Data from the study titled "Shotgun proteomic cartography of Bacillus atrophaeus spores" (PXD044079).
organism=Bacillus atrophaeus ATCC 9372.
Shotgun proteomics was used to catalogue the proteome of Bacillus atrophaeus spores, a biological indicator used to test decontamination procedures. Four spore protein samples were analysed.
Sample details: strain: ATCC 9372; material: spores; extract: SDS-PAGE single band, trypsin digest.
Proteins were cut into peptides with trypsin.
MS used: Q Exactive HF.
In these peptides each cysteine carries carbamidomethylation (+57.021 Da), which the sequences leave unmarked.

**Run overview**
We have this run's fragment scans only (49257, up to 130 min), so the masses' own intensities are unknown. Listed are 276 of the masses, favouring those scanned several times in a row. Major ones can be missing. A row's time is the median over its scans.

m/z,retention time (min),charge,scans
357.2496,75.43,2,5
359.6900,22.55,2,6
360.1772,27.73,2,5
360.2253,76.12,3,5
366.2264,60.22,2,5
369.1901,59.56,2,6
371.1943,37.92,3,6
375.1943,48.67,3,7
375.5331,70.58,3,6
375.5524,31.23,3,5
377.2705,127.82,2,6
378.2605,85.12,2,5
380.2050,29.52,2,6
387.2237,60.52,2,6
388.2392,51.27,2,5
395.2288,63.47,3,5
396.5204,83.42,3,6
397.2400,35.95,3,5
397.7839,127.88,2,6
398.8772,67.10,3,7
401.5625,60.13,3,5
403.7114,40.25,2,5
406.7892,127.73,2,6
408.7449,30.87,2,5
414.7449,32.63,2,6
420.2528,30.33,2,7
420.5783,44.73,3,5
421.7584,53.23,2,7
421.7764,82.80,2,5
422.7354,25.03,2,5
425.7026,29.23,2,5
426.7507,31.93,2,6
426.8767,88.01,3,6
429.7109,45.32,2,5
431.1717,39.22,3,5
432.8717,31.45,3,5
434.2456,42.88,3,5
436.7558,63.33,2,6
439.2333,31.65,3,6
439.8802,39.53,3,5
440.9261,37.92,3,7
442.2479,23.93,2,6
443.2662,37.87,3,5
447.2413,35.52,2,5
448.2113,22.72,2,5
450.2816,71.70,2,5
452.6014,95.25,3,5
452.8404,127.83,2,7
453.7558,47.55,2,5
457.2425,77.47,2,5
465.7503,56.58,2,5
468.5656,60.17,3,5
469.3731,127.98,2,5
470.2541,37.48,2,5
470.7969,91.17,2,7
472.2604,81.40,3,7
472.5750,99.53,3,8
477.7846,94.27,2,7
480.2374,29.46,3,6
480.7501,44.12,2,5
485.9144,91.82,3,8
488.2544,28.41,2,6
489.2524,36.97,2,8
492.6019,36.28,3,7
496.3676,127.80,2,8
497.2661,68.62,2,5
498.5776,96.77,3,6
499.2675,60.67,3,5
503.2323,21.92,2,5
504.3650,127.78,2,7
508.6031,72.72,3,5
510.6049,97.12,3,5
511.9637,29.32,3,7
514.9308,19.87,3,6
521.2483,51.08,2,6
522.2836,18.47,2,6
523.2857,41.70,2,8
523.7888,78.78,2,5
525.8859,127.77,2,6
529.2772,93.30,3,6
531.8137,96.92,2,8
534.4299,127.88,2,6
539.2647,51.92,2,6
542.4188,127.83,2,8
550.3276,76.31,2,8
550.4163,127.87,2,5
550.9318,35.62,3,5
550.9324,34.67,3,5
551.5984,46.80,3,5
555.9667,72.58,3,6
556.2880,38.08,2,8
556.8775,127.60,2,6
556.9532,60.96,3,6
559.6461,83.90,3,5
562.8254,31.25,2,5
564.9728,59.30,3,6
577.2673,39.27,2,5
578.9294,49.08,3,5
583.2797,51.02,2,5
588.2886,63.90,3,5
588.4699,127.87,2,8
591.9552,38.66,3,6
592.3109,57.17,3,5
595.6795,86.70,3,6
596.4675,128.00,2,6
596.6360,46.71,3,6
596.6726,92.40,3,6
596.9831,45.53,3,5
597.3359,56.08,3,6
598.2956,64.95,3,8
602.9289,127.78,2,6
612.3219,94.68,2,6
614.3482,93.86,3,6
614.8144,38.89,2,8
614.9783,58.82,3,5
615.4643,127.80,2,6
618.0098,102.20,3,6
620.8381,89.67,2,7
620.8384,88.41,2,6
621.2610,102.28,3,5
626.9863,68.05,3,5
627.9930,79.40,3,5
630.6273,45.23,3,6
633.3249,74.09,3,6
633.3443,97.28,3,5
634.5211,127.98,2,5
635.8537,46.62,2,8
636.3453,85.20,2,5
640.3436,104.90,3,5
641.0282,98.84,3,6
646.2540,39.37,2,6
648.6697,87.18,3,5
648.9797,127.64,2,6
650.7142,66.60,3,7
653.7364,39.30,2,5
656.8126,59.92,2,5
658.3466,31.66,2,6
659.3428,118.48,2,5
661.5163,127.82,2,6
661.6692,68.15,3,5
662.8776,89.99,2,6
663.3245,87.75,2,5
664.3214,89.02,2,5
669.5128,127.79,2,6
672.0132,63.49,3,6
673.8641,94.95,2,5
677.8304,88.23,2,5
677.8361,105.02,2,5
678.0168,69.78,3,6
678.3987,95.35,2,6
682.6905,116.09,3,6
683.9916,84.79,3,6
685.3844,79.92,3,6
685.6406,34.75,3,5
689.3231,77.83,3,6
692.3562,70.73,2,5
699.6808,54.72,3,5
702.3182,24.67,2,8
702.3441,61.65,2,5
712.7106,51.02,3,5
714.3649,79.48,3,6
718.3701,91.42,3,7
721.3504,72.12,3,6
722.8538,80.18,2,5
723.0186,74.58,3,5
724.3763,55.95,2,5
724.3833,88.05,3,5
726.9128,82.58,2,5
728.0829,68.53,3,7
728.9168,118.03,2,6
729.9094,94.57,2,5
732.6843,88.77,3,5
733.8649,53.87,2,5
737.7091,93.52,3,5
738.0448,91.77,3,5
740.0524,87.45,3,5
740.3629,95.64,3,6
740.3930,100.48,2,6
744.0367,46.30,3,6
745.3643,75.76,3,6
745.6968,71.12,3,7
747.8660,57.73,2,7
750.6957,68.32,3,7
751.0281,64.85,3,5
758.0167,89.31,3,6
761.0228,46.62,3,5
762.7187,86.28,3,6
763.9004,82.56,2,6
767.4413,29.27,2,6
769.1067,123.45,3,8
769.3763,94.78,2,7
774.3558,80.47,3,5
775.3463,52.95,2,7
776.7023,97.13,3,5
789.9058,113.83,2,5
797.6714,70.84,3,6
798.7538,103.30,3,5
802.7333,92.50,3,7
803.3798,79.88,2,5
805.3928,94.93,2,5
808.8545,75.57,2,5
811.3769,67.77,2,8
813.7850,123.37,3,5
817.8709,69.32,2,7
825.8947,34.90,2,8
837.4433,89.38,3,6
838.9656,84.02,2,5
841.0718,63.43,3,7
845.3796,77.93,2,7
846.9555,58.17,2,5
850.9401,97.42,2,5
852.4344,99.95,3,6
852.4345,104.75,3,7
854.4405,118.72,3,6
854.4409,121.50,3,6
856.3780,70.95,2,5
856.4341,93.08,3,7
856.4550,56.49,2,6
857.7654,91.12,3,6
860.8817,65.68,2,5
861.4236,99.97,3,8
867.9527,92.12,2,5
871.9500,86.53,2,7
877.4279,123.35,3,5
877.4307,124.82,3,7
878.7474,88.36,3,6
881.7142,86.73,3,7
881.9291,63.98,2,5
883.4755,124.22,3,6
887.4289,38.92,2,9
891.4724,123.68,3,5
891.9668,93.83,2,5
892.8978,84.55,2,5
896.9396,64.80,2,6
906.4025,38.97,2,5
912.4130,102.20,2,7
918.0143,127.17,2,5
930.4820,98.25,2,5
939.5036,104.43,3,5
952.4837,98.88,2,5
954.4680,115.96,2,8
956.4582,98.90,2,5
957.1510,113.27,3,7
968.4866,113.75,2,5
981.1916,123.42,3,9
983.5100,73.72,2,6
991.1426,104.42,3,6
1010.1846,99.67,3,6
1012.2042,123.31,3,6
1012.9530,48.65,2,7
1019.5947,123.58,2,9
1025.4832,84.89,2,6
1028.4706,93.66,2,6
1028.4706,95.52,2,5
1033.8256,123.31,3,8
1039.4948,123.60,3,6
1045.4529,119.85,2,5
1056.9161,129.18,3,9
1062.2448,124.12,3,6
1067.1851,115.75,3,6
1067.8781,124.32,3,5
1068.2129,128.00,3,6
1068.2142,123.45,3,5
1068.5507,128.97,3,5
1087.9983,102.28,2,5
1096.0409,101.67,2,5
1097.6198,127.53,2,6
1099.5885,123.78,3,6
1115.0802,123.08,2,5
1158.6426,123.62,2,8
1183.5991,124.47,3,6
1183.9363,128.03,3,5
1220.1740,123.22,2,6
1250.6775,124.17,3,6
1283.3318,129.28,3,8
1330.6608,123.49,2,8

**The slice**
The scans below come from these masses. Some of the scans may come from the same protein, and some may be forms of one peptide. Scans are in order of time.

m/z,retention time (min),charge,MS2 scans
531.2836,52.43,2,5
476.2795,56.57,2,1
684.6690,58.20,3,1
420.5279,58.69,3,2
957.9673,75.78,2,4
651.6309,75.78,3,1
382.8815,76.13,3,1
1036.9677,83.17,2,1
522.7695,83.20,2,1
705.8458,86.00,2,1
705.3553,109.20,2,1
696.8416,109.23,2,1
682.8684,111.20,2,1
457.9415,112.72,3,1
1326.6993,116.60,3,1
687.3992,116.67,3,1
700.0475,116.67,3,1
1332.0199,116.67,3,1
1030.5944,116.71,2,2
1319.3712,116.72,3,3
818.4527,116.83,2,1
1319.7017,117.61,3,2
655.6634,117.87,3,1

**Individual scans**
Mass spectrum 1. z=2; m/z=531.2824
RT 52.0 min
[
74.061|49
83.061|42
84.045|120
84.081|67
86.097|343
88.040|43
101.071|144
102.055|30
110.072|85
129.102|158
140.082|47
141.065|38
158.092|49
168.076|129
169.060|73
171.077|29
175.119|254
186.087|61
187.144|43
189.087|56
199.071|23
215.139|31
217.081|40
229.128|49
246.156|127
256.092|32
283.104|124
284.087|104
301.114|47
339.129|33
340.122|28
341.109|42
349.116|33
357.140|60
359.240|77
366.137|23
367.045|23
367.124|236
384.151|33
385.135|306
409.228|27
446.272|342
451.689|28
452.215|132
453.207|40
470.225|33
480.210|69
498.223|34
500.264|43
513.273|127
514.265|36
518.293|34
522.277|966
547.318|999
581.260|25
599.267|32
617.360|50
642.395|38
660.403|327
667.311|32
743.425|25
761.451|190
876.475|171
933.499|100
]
Identified fragments: 175.119 is y1 +R, 246.156 is y2 +A, 359.240 is y3 +I, 446.272 is y4 +S, 547.318 is y5 +T, 660.403 is y6 +L, 761.451 is y7 +T, 876.475 is y8 +D, 933.499 is y9 +G, 186.087 is b2 +QG, 301.114 is b3 +D, 229.128 is y2-NH3, 642.395 is y6-H2O, 168.076 is b2-H2O, 169.060 is b2-NH3, 283.104 is b3-H2O, 284.087 is b3-NH3, 384.151 is b4-H2O, 385.135 is b4-NH3, 498.223 is b5-NH3, 599.267 is b6-NH3, 101.071 is a1, 158.092 is a2, 522.277 is precursor-H2O 2+, 171.077 is int(TS-H2O), 187.144 is int(TL-CO), 189.087 is int(TS), 199.071 is int(DT-H2O), 215.139 is int(TL), 217.081 is int(DT), 74.061 is imm. T, 84.045 is imm. Q-NH3, 86.097 is imm. L/I, 88.040 is imm. D
Candidate peptides:
1. QGDTLTSIAR (99%)
Protein: Spore peptidoglycan hydrolase (BATR1942_18690, A0ABN3ZFU9)

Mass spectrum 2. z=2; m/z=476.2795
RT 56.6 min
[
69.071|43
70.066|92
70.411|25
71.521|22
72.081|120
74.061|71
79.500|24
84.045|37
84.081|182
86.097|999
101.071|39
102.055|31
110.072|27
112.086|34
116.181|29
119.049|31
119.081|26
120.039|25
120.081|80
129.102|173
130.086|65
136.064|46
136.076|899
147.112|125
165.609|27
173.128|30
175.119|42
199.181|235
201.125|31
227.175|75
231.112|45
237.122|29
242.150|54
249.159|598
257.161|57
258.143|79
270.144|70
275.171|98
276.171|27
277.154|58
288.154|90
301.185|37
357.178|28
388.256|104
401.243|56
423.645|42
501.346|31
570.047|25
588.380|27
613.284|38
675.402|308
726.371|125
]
Identified fragments: 147.112 is y1 +K, 275.171 is y2 +Q, 388.256 is y3 +I, 501.346 is y4 +I, 588.380 is y5 +S, 675.402 is y6 +S, 277.154 is b2 +YI, 129.102 is y1-H2O, 130.086 is y1-NH3, 257.161 is y2-H2O, 258.143 is y2-NH3, 249.159 is a2, 173.128 is int(IS-CO), 199.181 is int(II-CO), 201.125 is int(IS), 227.175 is int(II), 242.150 is int(IQ), 270.144 is int(ISS-H2O), 288.154 is int(ISS), 84.045 is imm. Q-NH3, 84.081 is imm. K-NH3, 86.097 is imm. L/I, 101.071 is imm. Q, 136.076 is imm. Y
Candidate peptides:
1. YISSIIQK (99%)
Protein: DNA-binding response regulator, luxR family protein (BATR1942_00905, A0ABN3Z569)

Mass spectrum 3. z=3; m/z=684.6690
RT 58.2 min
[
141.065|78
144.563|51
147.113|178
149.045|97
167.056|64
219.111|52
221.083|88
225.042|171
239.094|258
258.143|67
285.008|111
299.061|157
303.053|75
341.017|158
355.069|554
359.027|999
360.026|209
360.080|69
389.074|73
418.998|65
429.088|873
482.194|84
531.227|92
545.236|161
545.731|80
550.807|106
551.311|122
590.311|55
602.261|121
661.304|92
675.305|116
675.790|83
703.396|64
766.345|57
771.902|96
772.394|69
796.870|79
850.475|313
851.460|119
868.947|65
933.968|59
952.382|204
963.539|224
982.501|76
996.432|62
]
Identified fragments: 147.113 is y1 +K, 590.311 is y5, 703.396 is y6 +I, 850.475 is y7 +F, 963.539 is y8 +L, 550.807 is y9 2+ +H, 771.902 is y13 2+, 868.947 is y15 2+ +GH, 952.382 is b9, 545.236 is b10 2+ +H, 675.305 is b12 2+ +LF, 551.311 is y9 2+ iso1
Candidate peptides:
1. ADEGHSFAHHLFIEQSVK (90%)
Protein: Nucleic acid methyltransferase (BATR1942_12475, A0ABM5LZT5)

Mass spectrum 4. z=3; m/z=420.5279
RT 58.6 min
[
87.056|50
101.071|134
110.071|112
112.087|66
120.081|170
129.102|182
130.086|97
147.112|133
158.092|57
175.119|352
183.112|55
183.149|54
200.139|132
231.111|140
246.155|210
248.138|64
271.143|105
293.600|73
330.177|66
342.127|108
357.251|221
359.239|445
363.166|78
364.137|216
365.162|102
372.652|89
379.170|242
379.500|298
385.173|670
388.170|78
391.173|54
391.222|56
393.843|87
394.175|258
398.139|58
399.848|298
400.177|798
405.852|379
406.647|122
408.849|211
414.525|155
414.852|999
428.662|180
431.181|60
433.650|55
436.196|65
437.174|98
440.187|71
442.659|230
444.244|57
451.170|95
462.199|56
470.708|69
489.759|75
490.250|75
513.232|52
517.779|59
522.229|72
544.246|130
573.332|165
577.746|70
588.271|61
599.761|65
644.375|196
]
Identified fragments: none
Candidate peptides: no reliable match

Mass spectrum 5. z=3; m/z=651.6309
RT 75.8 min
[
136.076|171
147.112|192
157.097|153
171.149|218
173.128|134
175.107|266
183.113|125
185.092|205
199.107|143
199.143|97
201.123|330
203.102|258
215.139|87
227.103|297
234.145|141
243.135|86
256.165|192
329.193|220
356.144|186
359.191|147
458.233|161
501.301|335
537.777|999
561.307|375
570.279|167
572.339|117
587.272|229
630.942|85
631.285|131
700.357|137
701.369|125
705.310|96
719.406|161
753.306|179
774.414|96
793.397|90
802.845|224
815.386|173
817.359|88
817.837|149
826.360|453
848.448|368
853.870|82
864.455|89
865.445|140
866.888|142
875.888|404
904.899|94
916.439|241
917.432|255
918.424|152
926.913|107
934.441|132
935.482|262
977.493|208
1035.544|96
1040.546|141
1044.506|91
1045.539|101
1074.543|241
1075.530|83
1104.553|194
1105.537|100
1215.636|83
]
Identified fragments: 147.112 is y1 +K, 359.191 is y3 +PD, 570.279 is y5 +PN, 826.360 is y14 2+, 875.888 is y15 2+ +V, 203.102 is b2 +TT, 817.359 is y14-H2O 2+, 817.837 is y14-NH3 2+, 866.888 is y15-H2O 2+, 185.092 is b2-H2O, 175.107 is a2
Candidate peptides:
1. TTVNEITETNEIPNPDK plus a calcium ion in place of two protons (+37.947 Da), site not determined (30%)
2. something else (70%)
Protein: Spore peptidoglycan hydrolase (BATR1942_18690, A0ABN3ZFU9), if the peptide is right

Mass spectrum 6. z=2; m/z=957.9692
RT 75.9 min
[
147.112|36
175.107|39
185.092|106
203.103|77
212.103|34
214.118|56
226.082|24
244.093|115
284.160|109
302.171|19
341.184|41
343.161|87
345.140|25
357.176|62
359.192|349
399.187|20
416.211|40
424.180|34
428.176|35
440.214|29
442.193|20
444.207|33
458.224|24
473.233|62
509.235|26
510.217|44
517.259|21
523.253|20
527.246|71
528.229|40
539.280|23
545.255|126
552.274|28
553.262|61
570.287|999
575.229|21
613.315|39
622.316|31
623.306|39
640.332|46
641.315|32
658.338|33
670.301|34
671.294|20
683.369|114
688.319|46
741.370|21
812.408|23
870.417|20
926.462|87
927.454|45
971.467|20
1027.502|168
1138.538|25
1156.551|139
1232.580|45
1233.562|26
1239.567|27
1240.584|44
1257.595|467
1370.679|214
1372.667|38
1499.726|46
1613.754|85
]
Identified fragments: 147.112 is y1 +K, 359.192 is y3 +PD, 473.233 is y4 +N, 570.287 is y5 +P, 683.369 is y6 +I, 812.408 is y7 +E, 926.462 is y8 +N, 1027.502 is y9 +T, 1156.551 is y10 +E, 1257.595 is y11 +T, 1370.679 is y12 +I, 1499.726 is y13 +E, 1613.754 is y14 +N, 203.103 is b2 +TT, 302.171 is b3 +V, 416.211 is b4 +N, 545.255 is b5 +E, 658.338 is b6 +I, 341.184 is y3-H2O, 552.274 is y5-H2O, 553.262 is y5-NH3, 1138.538 is y10-H2O, 1239.567 is y11-H2O, 1240.584 is y11-NH3, 185.092 is b2-H2O, 284.160 is b3-H2O, 399.187 is b4-NH3, 527.246 is b5-H2O, 528.229 is b5-NH3, 640.332 is b6-H2O, 641.315 is b6-NH3, 741.370 is b7-H2O, 870.417 is b8-H2O, 971.467 is b9-H2O, 175.107 is a2, 517.259 is a5, 212.103 is int(PN), 214.118 is int(VN), 226.082 is int(NE-H2O), 244.093 is int(NE), 343.161 is int(VNE), 345.140 is int(ETN), 357.176 is int(NEI), 424.180 is int(PNPD), 444.207 is int(TVNE), 458.224 is int(NEIT)
Candidate peptides:
1. TTVNEITETNEIPNPDK (99%)
Protein: Spore peptidoglycan hydrolase (BATR1942_18690, A0ABN3ZFU9)

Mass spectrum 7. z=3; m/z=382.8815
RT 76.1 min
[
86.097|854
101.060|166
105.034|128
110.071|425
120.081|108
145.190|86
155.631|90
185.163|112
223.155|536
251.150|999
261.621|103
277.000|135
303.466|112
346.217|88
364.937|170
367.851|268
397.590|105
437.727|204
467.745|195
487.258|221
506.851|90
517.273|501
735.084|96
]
Identified fragments: none
Candidate peptides: unassigned

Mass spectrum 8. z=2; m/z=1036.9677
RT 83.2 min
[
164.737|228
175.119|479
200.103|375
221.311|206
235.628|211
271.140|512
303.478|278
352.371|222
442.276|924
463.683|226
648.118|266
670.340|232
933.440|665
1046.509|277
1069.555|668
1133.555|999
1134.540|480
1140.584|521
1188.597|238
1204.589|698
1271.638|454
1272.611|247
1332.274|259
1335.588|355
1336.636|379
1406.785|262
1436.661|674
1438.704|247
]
Identified fragments: none
Candidate peptides: unidentified

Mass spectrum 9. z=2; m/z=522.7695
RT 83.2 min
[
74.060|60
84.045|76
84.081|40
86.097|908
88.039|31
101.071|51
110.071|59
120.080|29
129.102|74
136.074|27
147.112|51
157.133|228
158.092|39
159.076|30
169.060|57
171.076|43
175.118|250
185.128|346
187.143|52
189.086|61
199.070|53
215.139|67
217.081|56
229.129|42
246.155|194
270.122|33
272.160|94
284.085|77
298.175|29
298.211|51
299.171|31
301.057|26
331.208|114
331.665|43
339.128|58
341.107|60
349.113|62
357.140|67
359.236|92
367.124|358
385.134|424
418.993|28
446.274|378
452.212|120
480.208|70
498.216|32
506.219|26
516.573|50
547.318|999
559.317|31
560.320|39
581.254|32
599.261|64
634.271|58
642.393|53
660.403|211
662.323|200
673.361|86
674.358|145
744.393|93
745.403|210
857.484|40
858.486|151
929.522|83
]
Relative to scan 1, this peptide measures about 17.03 Da lighter. Recurring here: that scan's y1, y2, y3, y4, y5 and y6. Shifted by that mass: scan 1's b2 to 169.060, b3 to 284.085.
Identified fragments: 175.118 is y1 +R, 246.155 is y2 +A, 359.236 is y3 +I, 446.274 is y4 +S, 547.318 is y5 +T, 660.403 is y6 +L, 169.060 is b2 +[-17.0265]-QG, 284.085 is b3 +D, 385.134 is b4 +T, 498.216 is b5 +L, 599.261 is b6 +T, 158.092 is y1-NH3, 229.129 is y2-NH3, 642.393 is y6-H2O, 367.124 is b4-H2O, 480.208 is b5-H2O, 581.254 is b6-H2O, 84.045 is a1, 357.140 is a4, 171.076 is int(TS-H2O), 187.143 is int(TL-CO), 189.086 is int(TS), 199.070 is int(DT-H2O), 215.139 is int(TL), 217.081 is int(DT), 272.160 is int(SIA), 74.060 is imm. T, 86.097 is imm. L/I, 88.039 is imm. D, 101.071 is imm. Q
Candidate peptides:
1. [-17.0265]-QGDTLTSIAR (99%)
Protein: Spore peptidoglycan hydrolase (BATR1942_18690, A0ABN3ZFU9)
Another precursor seems to contribute: IALANLDVGR (2+), giving 185.128 is b2, 298.211 is b3, 331.208 is y3, 559.317 is y5, 673.361 is y6, 744.393 is y7, 857.484 is y8

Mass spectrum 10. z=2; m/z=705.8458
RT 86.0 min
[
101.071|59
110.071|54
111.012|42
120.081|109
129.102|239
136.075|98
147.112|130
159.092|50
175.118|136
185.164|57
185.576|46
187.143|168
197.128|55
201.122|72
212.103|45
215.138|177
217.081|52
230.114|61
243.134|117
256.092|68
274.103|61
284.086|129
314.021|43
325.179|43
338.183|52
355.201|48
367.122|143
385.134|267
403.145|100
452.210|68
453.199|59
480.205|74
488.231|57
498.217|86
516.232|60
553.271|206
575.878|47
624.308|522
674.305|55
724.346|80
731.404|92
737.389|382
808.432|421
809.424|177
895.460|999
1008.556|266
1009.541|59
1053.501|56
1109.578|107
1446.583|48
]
Identified fragments: 175.118 is y1 +R, 338.183 is y2 +Y, 553.271 is y4 +SQ, 624.308 is y5 +A, 737.389 is y6 +I, 808.432 is y7 +A, 895.460 is y8 +S, 1008.556 is y9 +L, 1109.578 is y10 +T, 403.145 is b4, 516.232 is b5 +L, 674.305 is b7 +SA, 284.086 is b3-H2O, 385.134 is b4-H2O, 498.217 is b5-H2O, 274.103 is a3, 488.231 is a5, 187.143 is int(TL-CO), 197.128 is int(TL-H2O), 201.122 is int(LS), 215.138 is int(TL), 217.081 is int(DT), 101.071 is imm. Q, 136.075 is imm. Y
Candidate peptides:
1. Q[+0.9840]GDTLSAIASQYR (99%)
Protein: Spore peptidoglycan hydrolase (BATR1942_18690, A0ABN3ZFU9)

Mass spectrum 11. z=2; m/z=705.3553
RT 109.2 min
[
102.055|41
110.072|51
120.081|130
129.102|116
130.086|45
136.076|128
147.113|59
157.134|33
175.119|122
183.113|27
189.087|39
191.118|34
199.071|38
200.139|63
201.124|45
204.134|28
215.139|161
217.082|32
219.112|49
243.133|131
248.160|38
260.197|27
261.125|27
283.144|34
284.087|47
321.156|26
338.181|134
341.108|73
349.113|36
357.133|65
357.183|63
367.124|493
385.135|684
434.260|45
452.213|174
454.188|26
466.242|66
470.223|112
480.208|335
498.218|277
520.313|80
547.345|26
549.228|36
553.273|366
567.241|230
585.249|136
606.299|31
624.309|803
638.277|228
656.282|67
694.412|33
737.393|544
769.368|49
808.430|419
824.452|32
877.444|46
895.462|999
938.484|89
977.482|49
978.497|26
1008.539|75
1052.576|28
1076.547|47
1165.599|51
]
Relative to scan 10, this peptide measures about 0.98 Da lighter. Shared peaks include that scan's y1, y2, y4, y5, y6, y7, y8 and y9.
Identified fragments: 175.119 is y1 +R, 338.181 is y2 +Y, 466.242 is y3 +Q, 553.273 is y4 +S, 624.309 is y5 +A, 737.393 is y6 +I, 808.430 is y7 +A, 895.462 is y8 +S, 1008.539 is y9 +L, 321.156 is y2-NH3, 606.299 is y5-H2O, 877.444 is y8-H2O, 284.087 is b3-NH3, 385.135 is b4-NH3, 498.218 is b5-NH3, 585.249 is b6-NH3, 656.282 is b7-NH3, 769.368 is b8-NH3, 183.113 is int(LS-H2O), 189.087 is int(DT-CO), 199.071 is int(DT-H2O), 201.124 is int(LS), 215.139 is int(TL), 217.082 is int(DT), 136.076 is imm. Y
Candidate peptides:
1. QGDTLSAIASQYR (99%)
Protein: Spore peptidoglycan hydrolase (BATR1942_18690, A0ABN3ZFU9)

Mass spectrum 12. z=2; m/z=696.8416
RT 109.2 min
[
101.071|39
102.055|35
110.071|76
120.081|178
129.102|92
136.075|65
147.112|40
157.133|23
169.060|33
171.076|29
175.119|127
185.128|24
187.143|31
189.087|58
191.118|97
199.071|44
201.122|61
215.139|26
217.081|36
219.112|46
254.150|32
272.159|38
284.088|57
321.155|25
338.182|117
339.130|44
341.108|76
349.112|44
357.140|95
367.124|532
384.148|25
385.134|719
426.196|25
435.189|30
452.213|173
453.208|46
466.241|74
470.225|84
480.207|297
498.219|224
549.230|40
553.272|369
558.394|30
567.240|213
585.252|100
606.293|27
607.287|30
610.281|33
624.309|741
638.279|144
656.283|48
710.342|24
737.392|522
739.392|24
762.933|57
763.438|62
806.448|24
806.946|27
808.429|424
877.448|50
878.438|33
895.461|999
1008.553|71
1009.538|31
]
Relative to scan 11, the neutral mass is about 17.03 Da lighter. The peaks in common include that scan's y2, y3, y4, y5, y6, y7, y8 and y9.
Identified fragments: 175.119 is y1 +R, 338.182 is y2 +Y, 466.241 is y3 +Q, 553.272 is y4 +S, 624.309 is y5 +A, 737.392 is y6 +I, 808.429 is y7 +A, 895.461 is y8 +S, 1008.553 is y9 +L, 169.060 is b2 +[-17.0265]-QG, 284.088 is b3 +D, 385.134 is b4 +T, 498.219 is b5 +L, 585.252 is b6 +S, 656.283 is b7 +A, 321.155 is y2-NH3, 606.293 is y5-H2O, 607.287 is y5-NH3, 877.448 is y8-H2O, 878.438 is y8-NH3, 367.124 is b4-H2O, 480.207 is b5-H2O, 567.240 is b6-H2O, 638.279 is b7-H2O, 357.140 is a4, 470.225 is a5, 157.133 is int(AI-CO), 185.128 is int(AI), 187.143 is int(TL-CO), 189.087 is int(DT-CO), 199.071 is int(DT-H2O), 201.122 is int(LS), 215.139 is int(TL), 217.081 is int(DT), 254.150 is int(LSA-H2O), 272.159 is int(LSA), 101.071 is imm. Q, 136.075 is imm. Y
Candidate peptides:
1. [-17.0265]-QGDTLSAIASQYR (99%)
Protein: Spore peptidoglycan hydrolase (BATR1942_18690, A0ABN3ZFU9)

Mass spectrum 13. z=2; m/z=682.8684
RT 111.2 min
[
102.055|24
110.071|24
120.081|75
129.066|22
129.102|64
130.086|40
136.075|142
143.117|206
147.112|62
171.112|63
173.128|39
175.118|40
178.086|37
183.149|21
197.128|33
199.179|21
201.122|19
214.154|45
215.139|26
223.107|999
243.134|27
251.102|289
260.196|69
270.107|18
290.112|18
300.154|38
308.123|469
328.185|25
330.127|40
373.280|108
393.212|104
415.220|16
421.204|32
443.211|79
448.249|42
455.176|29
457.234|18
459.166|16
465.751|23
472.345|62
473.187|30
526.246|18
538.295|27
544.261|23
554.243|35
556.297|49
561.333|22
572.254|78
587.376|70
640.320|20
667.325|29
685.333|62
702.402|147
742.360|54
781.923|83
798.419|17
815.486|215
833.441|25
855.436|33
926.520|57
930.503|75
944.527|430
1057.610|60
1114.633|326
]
Identified fragments: 147.112 is y1 +K, 260.196 is y2 +L, 373.280 is y3 +L, 472.345 is y4 +V, 587.376 is y5 +D, 702.402 is y6 +D, 815.486 is y7 +I, 944.527 is y8 +E, 1057.610 is y9 +I, 1114.633 is y10 +G, 251.102 is b2 +SY, 308.123 is b3 +G, 421.204 is b4 +I, 129.102 is y1-H2O, 130.086 is y1-NH3, 926.520 is y8-H2O, 290.112 is b3-H2O, 223.107 is a2, 393.212 is a4, 143.117 is int(GI-CO), 171.112 is int(GI), 215.139 is int(IE-CO), 243.134 is int(IE), 300.154 is int(GIE), 328.185 is int(DVL), 330.127 is int(DDV), 443.211 is int(IDDV), 473.187 is int(EIDD), 102.055 is imm. E, 136.075 is imm. Y
Candidate peptides:
1. SYGIEIDDVLLK (99%)
Protein: Nucleic acid methyltransferase (BATR1942_12475, A0ABM5LZT5)

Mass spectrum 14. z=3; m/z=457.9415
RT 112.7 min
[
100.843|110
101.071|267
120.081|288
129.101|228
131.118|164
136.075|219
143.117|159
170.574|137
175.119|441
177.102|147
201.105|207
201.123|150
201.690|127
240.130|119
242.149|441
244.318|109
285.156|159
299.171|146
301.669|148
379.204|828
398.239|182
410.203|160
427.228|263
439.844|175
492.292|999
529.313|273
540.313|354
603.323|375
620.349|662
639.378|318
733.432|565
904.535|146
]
Identified fragments: 175.119 is y1 +R, 379.204 is y3 +GF, 492.292 is y4 +I, 620.349 is y5 +Q, 733.432 is y6 +L, 242.149 is b2 +IQ, 540.313 is b5 +LNA, 639.378 is b6 +V, 603.323 is y5-NH3, 285.156 is int(NAV), 299.171 is int(LNA), 398.239 is int(LNAV), 427.228 is int(QLNA), 101.071 is imm. Q, 120.081 is imm. F
Candidate peptides:
1. IQLNAVLQIGFR (99%)
Protein: Spore peptidoglycan hydrolase (BATR1942_18690, A0ABN3ZFU9)

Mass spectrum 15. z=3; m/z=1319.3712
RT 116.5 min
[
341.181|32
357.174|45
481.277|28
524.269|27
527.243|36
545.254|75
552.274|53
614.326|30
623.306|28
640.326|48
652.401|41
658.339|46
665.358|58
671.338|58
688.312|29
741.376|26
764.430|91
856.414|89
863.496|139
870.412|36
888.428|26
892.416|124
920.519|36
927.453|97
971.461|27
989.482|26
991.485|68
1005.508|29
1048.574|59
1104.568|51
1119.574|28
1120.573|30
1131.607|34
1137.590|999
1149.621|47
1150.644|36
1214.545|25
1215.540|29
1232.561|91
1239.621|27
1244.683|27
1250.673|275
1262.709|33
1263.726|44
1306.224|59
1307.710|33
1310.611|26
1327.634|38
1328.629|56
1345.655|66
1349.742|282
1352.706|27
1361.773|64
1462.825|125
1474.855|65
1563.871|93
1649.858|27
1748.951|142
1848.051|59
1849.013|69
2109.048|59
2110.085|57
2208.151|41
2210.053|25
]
Identified fragments: 524.269 is y4, 671.338 is y5 +F, 856.414 is y7 +GQ, 927.453 is y8 +A, 1137.590 is y10 +PI, 1250.673 is y11 +I, 1349.742 is y12 +V, 1462.825 is y13 +I, 1563.871 is y14 +T, 1748.951 is y16 +GQ, 1306.224 is y24 2+, 545.254 is b5, 658.339 is b6 +I, 888.428 is b8 +TE, 989.482 is b9 +T, 1232.561 is b11 +NE, 1345.655 is b12 +I, 1005.508 is b18 2+, 2109.048 is b19 +V, 1104.568 is b20 2+ +V, 1119.574 is y10-H2O, 1120.573 is y10-NH3, 527.243 is b5-H2O, 640.326 is b6-H2O, 741.376 is b7-H2O, 870.412 is b8-H2O, 971.461 is b9-H2O, 1214.545 is b11-H2O, 1215.540 is b11-NH3, 1327.634 is b12-H2O, 341.181 is int(PDK), 357.174 is int(NEI), 552.274 is int(PNPDK), 614.326 is int(PIAGQF), 652.401 is int(PDKLVV), 665.358 is int(PNPDKL), 1328.629 is b12-H2O iso1
Candidate peptides:
1. TTVNEITETNEIPNPDKLVVGQTIVIPIAGQFYDVK (99%)
Protein: Spore peptidoglycan hydrolase (BATR1942_18690, A0ABN3ZFU9)

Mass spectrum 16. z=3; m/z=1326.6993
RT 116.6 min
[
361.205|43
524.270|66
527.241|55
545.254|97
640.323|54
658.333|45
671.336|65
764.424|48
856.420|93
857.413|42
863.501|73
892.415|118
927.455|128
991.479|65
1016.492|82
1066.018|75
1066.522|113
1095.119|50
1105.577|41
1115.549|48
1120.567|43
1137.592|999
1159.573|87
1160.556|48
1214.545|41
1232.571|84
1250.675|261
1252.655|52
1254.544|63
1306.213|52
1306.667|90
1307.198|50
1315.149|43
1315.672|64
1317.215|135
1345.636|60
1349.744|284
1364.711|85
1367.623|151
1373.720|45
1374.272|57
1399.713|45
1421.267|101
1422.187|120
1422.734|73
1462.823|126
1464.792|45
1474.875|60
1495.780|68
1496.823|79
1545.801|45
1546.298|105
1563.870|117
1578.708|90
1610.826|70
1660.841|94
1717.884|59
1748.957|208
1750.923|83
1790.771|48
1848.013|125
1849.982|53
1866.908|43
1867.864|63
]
Compared with scan 15, the neutral mass is about 21.98 Da heavier. The peaks in common include scan 15's y8, y10, y11, y12, y13, y14, y16 and y24 2+. Shifted by that mass, divided by the ion's charge: that scan's b11 to 1254.544, b12 to 1367.623, b18 2+ to 1016.492, b20 2+ to 1115.549.
Identified fragments: 361.205 is y3 +DVK, 524.270 is y4 +Y, 671.336 is y5 +F, 856.420 is y7 +GQ, 927.455 is y8 +A, 1137.592 is y10 +PI, 1250.675 is y11 +I, 1349.744 is y12 +V, 1462.823 is y13 +I, 1563.870 is y14 +T, 1748.957 is y16 +GQ, 1848.013 is y17 +V, 1306.213 is y24 2+, 1545.801 is y28 2+, 1660.841 is y30 2+ +TE, 545.254 is b5, 658.333 is b6 +I, 1254.544 is b11, 1367.623 is b12 +I, 1578.708 is b14 +PN, 1790.771 is b16 +PD, 1016.492 is b18 2+ +KL, 1066.018 is b19 2+ +V, 1115.549 is b20 2+ +V, 1315.149 is b24 2+, 1364.711 is b25 2+ +V, 1421.267 is b26 2+ +I, 1866.908 is b34 2+, 1120.567 is y10-NH3, 527.241 is b5-H2O, 640.323 is b6-H2O, 1306.667 is b24-NH3 2+, 1066.522 is b19 2+ iso1, 1546.298 is y28 2+ iso1
Candidate peptides:
1. TTVNEITETNEIPNPDKLVVGQTIVIPIAGQFYDVK with a sodium ion in place of a proton (+21.982 Da); the site is not settled (90%)
Protein: Spore peptidoglycan hydrolase (BATR1942_18690, A0ABN3ZFU9)

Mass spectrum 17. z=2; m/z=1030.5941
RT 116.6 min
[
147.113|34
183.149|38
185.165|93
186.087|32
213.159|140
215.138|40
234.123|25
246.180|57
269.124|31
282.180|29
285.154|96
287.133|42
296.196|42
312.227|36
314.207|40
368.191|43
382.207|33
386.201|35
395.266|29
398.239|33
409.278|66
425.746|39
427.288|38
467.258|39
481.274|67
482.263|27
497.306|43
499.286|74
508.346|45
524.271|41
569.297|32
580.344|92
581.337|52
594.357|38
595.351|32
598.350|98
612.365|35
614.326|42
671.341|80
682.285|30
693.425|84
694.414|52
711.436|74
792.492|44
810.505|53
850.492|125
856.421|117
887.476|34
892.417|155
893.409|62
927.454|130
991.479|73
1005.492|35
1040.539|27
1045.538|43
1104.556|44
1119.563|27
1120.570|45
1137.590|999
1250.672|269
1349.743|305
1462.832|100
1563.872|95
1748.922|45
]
Compared with scan 15, this peptide measures about 1895.92 Da lighter. Recurring here: scan 15's y5, y7, y8, y10, y11, y12, y13 and y14.
Identified fragments: 147.113 is y1 +K, 246.180 is y2 +V, 524.271 is y4 +YD, 671.341 is y5 +F, 856.421 is y7 +GQ, 927.454 is y8 +A, 1040.539 is y9 +I, 1137.590 is y10 +P, 569.297 is y10 2+, 1250.672 is y11 +I, 1349.743 is y12 +V, 1462.832 is y13 +I, 1563.872 is y14 +T, 213.159 is b2 +LV, 312.227 is b3 +V, 497.306 is b5 +GQ, 598.350 is b6 +T, 711.436 is b7 +I, 810.505 is b8 +V, 1120.570 is y10-NH3, 580.344 is b6-H2O, 693.425 is b7-H2O, 694.414 is b7-NH3, 792.492 is b8-H2O, 185.165 is a2, 186.087 is int(GQ), 215.138 is int(TI), 269.124 is int(GQT-H2O), 282.180 is int(PIA), 285.154 is int(VGQ), 287.133 is int(GQT), 296.196 is int(TIV-H2O), 314.207 is int(TIV), 386.201 is int(VGQT), 395.266 is int(IPIA), 427.288 is int(TIVI), 467.258 is int(PIAGQ), 614.326 is int(PIAGQF)
Candidate peptides:
1. LVVGQTIVIPIAGQFYDVK (99%)
Protein: Spore peptidoglycan hydrolase (BATR1942_18690, A0ABN3ZFU9)

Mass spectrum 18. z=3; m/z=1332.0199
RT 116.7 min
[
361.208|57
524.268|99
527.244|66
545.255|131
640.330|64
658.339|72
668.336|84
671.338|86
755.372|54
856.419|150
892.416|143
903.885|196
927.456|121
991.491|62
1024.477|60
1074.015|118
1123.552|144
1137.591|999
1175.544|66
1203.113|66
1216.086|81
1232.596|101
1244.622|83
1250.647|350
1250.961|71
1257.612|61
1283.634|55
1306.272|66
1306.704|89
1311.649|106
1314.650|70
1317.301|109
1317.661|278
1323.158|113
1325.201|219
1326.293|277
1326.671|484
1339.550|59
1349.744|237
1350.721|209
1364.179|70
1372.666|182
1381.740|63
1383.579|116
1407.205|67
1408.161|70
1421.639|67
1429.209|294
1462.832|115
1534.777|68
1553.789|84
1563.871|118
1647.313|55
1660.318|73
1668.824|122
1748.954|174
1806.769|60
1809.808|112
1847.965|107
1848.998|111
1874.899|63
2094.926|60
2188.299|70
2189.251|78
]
Compared with scan 15, the neutral mass is about 37.95 Da heavier. The peaks in common include that scan's y5, y7, y8, y10, y12, y13, y14 and y16. Moved by the same mass, divided by the ion's charge: that scan's b18 2+ to 1024.477, b20 2+ to 1123.552, y24 2+ to 1325.201.
Identified fragments: 361.208 is y3 +DVK, 524.268 is y4 +Y, 671.338 is y5 +F, 856.419 is y7 +GQ, 927.456 is y8 +A, 1137.591 is y10 +PI, 1349.744 is y12 +VI, 1462.832 is y13 +I, 1563.871 is y14 +T, 1748.954 is y16 +GQ, 1325.201 is y24 2+, 1381.740 is y25 2+ +I, 545.255 is b5, 658.339 is b6 +I, 1806.769 is b16, 1024.477 is b18 2+ +KL, 1074.015 is b19 2+ +V, 1123.552 is b20 2+ +V, 1216.086 is b22 2+ +GQ, 1323.158 is b24 2+ +TI, 527.244 is b5-H2O, 640.330 is b6-H2O, 1257.612 is b23-H2O 2+, 1364.179 is b25-NH3 2+
Candidate peptides:
1. TTVNEITETNEIPNPDKLVVGQTIVIPIAGQFYDVK with a calcium ion in place of two protons (+37.947 Da) (unlocalised) (90%)
Protein: Spore peptidoglycan hydrolase (BATR1942_18690, A0ABN3ZFU9)

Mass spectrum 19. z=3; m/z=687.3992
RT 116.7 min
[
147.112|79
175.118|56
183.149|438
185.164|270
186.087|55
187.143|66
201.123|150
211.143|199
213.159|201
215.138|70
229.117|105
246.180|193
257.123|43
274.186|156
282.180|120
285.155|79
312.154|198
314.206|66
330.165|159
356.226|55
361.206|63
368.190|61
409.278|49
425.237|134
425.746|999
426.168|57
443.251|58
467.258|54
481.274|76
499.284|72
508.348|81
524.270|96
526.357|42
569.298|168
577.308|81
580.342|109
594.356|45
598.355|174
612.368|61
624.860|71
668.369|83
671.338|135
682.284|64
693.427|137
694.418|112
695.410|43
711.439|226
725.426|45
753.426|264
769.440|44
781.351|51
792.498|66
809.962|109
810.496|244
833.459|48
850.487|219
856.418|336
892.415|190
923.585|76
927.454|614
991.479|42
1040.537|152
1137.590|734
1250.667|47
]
The same neutral mass as scan 17, at another charge and at about the same time. The peaks in common include that scan's y4, y5, y7, y8, y9, y10, y10 2+ and y11.
Identified fragments: 147.112 is y1 +K, 246.180 is y2 +V, 361.206 is y3 +D, 524.270 is y4 +Y, 671.338 is y5 +F, 856.418 is y7 +GQ, 927.454 is y8 +A, 1040.537 is y9 +I, 1137.590 is y10 +P, 569.298 is y10 2+, 1250.667 is y11 +I, 213.159 is b2 +LV, 598.355 is b6, 711.439 is b7 +I, 923.585 is b9 +VI, 580.342 is b6-H2O, 693.427 is b7-H2O, 694.418 is b7-NH3, 792.498 is b8-H2O, 185.164 is a2, 183.149 is int(IP-CO), 186.087 is int(GQ), 187.143 is int(TI-CO), 211.143 is int(IP), 215.138 is int(TI), 257.123 is int(AGQ), 282.180 is int(PIA), 285.155 is int(VGQ), 314.206 is int(TIV), 426.168 is int(FYD), 467.258 is int(PIAGQ)
Candidate peptides:
1. LVVGQTIVIPIAGQFYDVK (99%)
Protein: Spore peptidoglycan hydrolase (BATR1942_18690, A0ABN3ZFU9)

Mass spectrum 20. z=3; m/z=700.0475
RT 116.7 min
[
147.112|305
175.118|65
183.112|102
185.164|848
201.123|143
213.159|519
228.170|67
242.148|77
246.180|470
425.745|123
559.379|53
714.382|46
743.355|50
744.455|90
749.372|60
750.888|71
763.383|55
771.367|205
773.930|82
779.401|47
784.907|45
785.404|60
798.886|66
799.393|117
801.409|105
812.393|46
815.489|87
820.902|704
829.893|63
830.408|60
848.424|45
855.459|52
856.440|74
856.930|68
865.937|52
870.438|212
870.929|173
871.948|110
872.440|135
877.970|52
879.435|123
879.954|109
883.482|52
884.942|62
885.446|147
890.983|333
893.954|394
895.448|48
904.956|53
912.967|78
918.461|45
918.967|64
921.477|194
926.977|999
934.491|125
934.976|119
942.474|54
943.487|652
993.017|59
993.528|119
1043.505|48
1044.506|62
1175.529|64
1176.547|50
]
Identified fragments: none
Candidate peptides: no confident match

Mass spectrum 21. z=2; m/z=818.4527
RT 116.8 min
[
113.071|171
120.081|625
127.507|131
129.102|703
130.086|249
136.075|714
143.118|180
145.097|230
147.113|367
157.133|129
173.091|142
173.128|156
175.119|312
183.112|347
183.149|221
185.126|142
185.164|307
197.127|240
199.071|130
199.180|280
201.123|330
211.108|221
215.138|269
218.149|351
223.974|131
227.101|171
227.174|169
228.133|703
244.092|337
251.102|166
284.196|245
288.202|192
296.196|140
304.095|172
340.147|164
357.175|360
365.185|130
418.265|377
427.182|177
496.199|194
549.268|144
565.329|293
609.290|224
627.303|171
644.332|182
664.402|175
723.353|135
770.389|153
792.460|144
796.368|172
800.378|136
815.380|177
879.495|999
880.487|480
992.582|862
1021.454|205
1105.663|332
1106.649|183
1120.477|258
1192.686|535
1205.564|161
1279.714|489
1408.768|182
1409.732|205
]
Identified fragments: 147.113 is y1 +K, 218.149 is y2 +A, 418.265 is y4 +SI, 565.329 is y5 +F, 664.402 is y6 +V, 792.460 is y7 +Q, 879.495 is y8 +S, 992.582 is y9 +L, 1105.663 is y10 +L, 1192.686 is y11 +S, 1279.714 is y12 +S, 1408.768 is y13 +E, 228.133 is b2 +LN, 357.175 is b3 +E, 644.332 is b6 +SSL, 129.102 is y1-H2O, 130.086 is y1-NH3, 201.123 is y2-NH3, 211.108 is b2-NH3, 340.147 is b3-NH3, 427.182 is b4-NH3, 627.303 is b6-NH3, 157.133 is int(IA-CO), 185.126 is int(IA), 199.180 is int(LL-CO), 227.174 is int(LL), 244.092 is int(NE), 120.081 is imm. F
Candidate peptides:
1. LNESSLLSQVFSIAK (99%)
Protein: DNA polymerase III subunit alpha (dnaE, A0ABM5LZS4)

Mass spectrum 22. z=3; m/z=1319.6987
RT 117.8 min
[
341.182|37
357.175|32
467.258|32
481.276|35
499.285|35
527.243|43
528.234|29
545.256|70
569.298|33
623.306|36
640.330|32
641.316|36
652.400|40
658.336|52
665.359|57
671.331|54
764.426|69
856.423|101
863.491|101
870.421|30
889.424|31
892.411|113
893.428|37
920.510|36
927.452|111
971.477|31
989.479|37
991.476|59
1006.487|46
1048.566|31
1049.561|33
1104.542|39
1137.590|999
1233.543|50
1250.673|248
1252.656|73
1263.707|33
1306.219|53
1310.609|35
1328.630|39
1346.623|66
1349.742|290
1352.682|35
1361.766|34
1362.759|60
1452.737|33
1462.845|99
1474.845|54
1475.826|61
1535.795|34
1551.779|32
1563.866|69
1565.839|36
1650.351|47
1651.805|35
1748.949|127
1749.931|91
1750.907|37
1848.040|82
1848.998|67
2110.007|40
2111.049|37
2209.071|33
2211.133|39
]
Relative to scan 15, the neutral mass is about 0.98 Da heavier. Recurring here: that scan's y8, y10, y11, y12, y13, y14, y16 and y24 2+. Moved by the same mass: scan 15's b11 to 1233.543, b12 to 1346.623.
Identified fragments: 671.331 is y5, 856.423 is y7 +GQ, 927.452 is y8 +A, 1137.590 is y10 +PI, 569.298 is y10 2+, 1250.673 is y11 +I, 1349.742 is y12 +V, 1462.845 is y13 +I, 1563.866 is y14 +T, 1748.949 is y16 +GQ, 1848.040 is y17 +V, 1306.219 is y24 2+, 1362.759 is y25 2+ +I, 1650.351 is y30 2+, 545.256 is b5, 658.336 is b6 +I, 989.479 is b9 +TET, 1233.543 is b11 +N[+0.9840]E, 1346.623 is b12 +I, 527.243 is b5-H2O, 528.234 is b5-NH3, 640.330 is b6-H2O, 641.316 is b6-NH3, 870.421 is b8-H2O, 971.477 is b9-H2O, 1328.630 is b12-H2O, 341.182 is int(PDK), 357.175 is int(NEI), 467.258 is int(PIAGQ), 652.400 is int(PDKLVV), 665.359 is int(PNPDKL)
Candidate peptides:
1. TTVNEITETN[+0.9840]EIPNPDKLVVGQTIVIPIAGQFYDVK (85%)
2. something else (15%)
Protein: Spore peptidoglycan hydrolase (BATR1942_18690, A0ABN3ZFU9)

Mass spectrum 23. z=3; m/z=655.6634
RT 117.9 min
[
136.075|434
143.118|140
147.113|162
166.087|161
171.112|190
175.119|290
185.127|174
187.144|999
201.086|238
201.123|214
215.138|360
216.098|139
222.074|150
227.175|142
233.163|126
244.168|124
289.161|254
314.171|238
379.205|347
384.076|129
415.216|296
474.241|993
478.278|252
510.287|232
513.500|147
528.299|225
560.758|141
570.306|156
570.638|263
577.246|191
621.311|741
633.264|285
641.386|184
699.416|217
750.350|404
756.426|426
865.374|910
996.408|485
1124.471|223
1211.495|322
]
Identified fragments: 175.119 is y1 +R, 289.161 is y2 +N, 474.241 is y4 +GQ, 621.311 is y5 +F, 750.350 is y6 +E, 865.374 is y7 +D, 996.408 is y8 +M, 1124.471 is y10 +GA, 1211.495 is y11 +S, 215.138 is b2 +TI, 415.216 is b4 +EA, 528.299 is b5 +L, 641.386 is b6 +I, 510.287 is b5-H2O, 187.144 is a2, 185.127 is int(AL), 201.086 is int(EA), 201.123 is int(LS), 216.098 is int(SGA), 227.175 is int(LI), 314.171 is int(IEA)
Candidate peptides:
1. TIEALILSGAMDEFGQNR (99%)
Protein: DNA polymerase III subunit alpha (dnaE, A0ABM5LZS4)

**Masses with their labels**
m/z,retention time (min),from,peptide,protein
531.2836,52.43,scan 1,QGDTLTSIAR,Spore peptidoglycan hydrolase (A0ABN3ZFU9)
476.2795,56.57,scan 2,YISSIIQK,"DNA-binding response regulator, luxR family protein (A0ABN3Z569)"
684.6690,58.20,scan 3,ADEGHSFAHHLFIEQSVK,Nucleic acid methyltransferase (A0ABM5LZT5)
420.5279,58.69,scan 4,unknown,-
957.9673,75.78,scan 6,TTVNEITETNEIPNPDK,Spore peptidoglycan hydrolase (A0ABN3ZFU9)
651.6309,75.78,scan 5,TTVNEITETNEIPNPDK + a calcium ion in place of two protons (+37.947 Da) (site open) (only a guess),"Spore peptidoglycan hydrolase (A0ABN3ZFU9), if the peptide is right"
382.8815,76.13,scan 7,unknown,-
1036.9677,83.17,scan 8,unknown,-
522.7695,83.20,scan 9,[-17.0265]-QGDTLTSIAR,Spore peptidoglycan hydrolase (A0ABN3ZFU9)
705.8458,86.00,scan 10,Q[+0.9840]GDTLSAIASQYR,Spore peptidoglycan hydrolase (A0ABN3ZFU9)
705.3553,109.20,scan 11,QGDTLSAIASQYR,Spore peptidoglycan hydrolase (A0ABN3ZFU9)
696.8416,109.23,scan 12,[-17.0265]-QGDTLSAIASQYR,Spore peptidoglycan hydrolase (A0ABN3ZFU9)
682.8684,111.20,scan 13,SYGIEIDDVLLK,Nucleic acid methyltransferase (A0ABM5LZT5)
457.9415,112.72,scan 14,IQLNAVLQIGFR,Spore peptidoglycan hydrolase (A0ABN3ZFU9)
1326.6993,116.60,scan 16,TTVNEITETNEIPNPDKLVVGQTIVIPIAGQFYDVK with a sodium ion in place of a proton (+21.982 Da) (unlocalised),Spore peptidoglycan hydrolase (A0ABN3ZFU9)
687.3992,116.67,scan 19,LVVGQTIVIPIAGQFYDVK,Spore peptidoglycan hydrolase (A0ABN3ZFU9)
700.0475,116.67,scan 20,unknown,-
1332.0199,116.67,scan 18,TTVNEITETNEIPNPDKLVVGQTIVIPIAGQFYDVK + a calcium ion in place of two protons (+37.947 Da) (site open),Spore peptidoglycan hydrolase (A0ABN3ZFU9)
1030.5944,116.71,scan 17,LVVGQTIVIPIAGQFYDVK,Spore peptidoglycan hydrolase (A0ABN3ZFU9)
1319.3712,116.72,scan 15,TTVNEITETNEIPNPDKLVVGQTIVIPIAGQFYDVK,Spore peptidoglycan hydrolase (A0ABN3ZFU9)
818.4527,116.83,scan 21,LNESSLLSQVFSIAK,dnaE
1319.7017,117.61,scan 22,TTVNEITETN[+0.9840]EIPNPDKLVVGQTIVIPIAGQFYDVK,Spore peptidoglycan hydrolase (A0ABN3ZFU9)
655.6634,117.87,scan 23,TIEALILSGAMDEFGQNR,dnaE

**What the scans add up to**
- Scans 1, 6, 9, 10, 11, 12, 14, 15, 16, 17, 18, 19 and 22: 6 peptides of Spore peptidoglycan hydrolase (BATR1942_18690, A0ABN3ZFU9). These scans cover residues 3-61 and 76-87 of its 426 residues. Scan 5 may belong here too.
- Scans 3 and 13: 2 peptides of Nucleic acid methyltransferase (BATR1942_12475, A0ABM5LZT5). These scans cover residues 146-157 and 211-228 of its 328 residues.
- Scans 21 and 23: 2 peptides of DNA polymerase III subunit alpha (dnaE, A0ABM5LZS4). These scans cover residues 466-480 and 845-862 of its 1113 residues.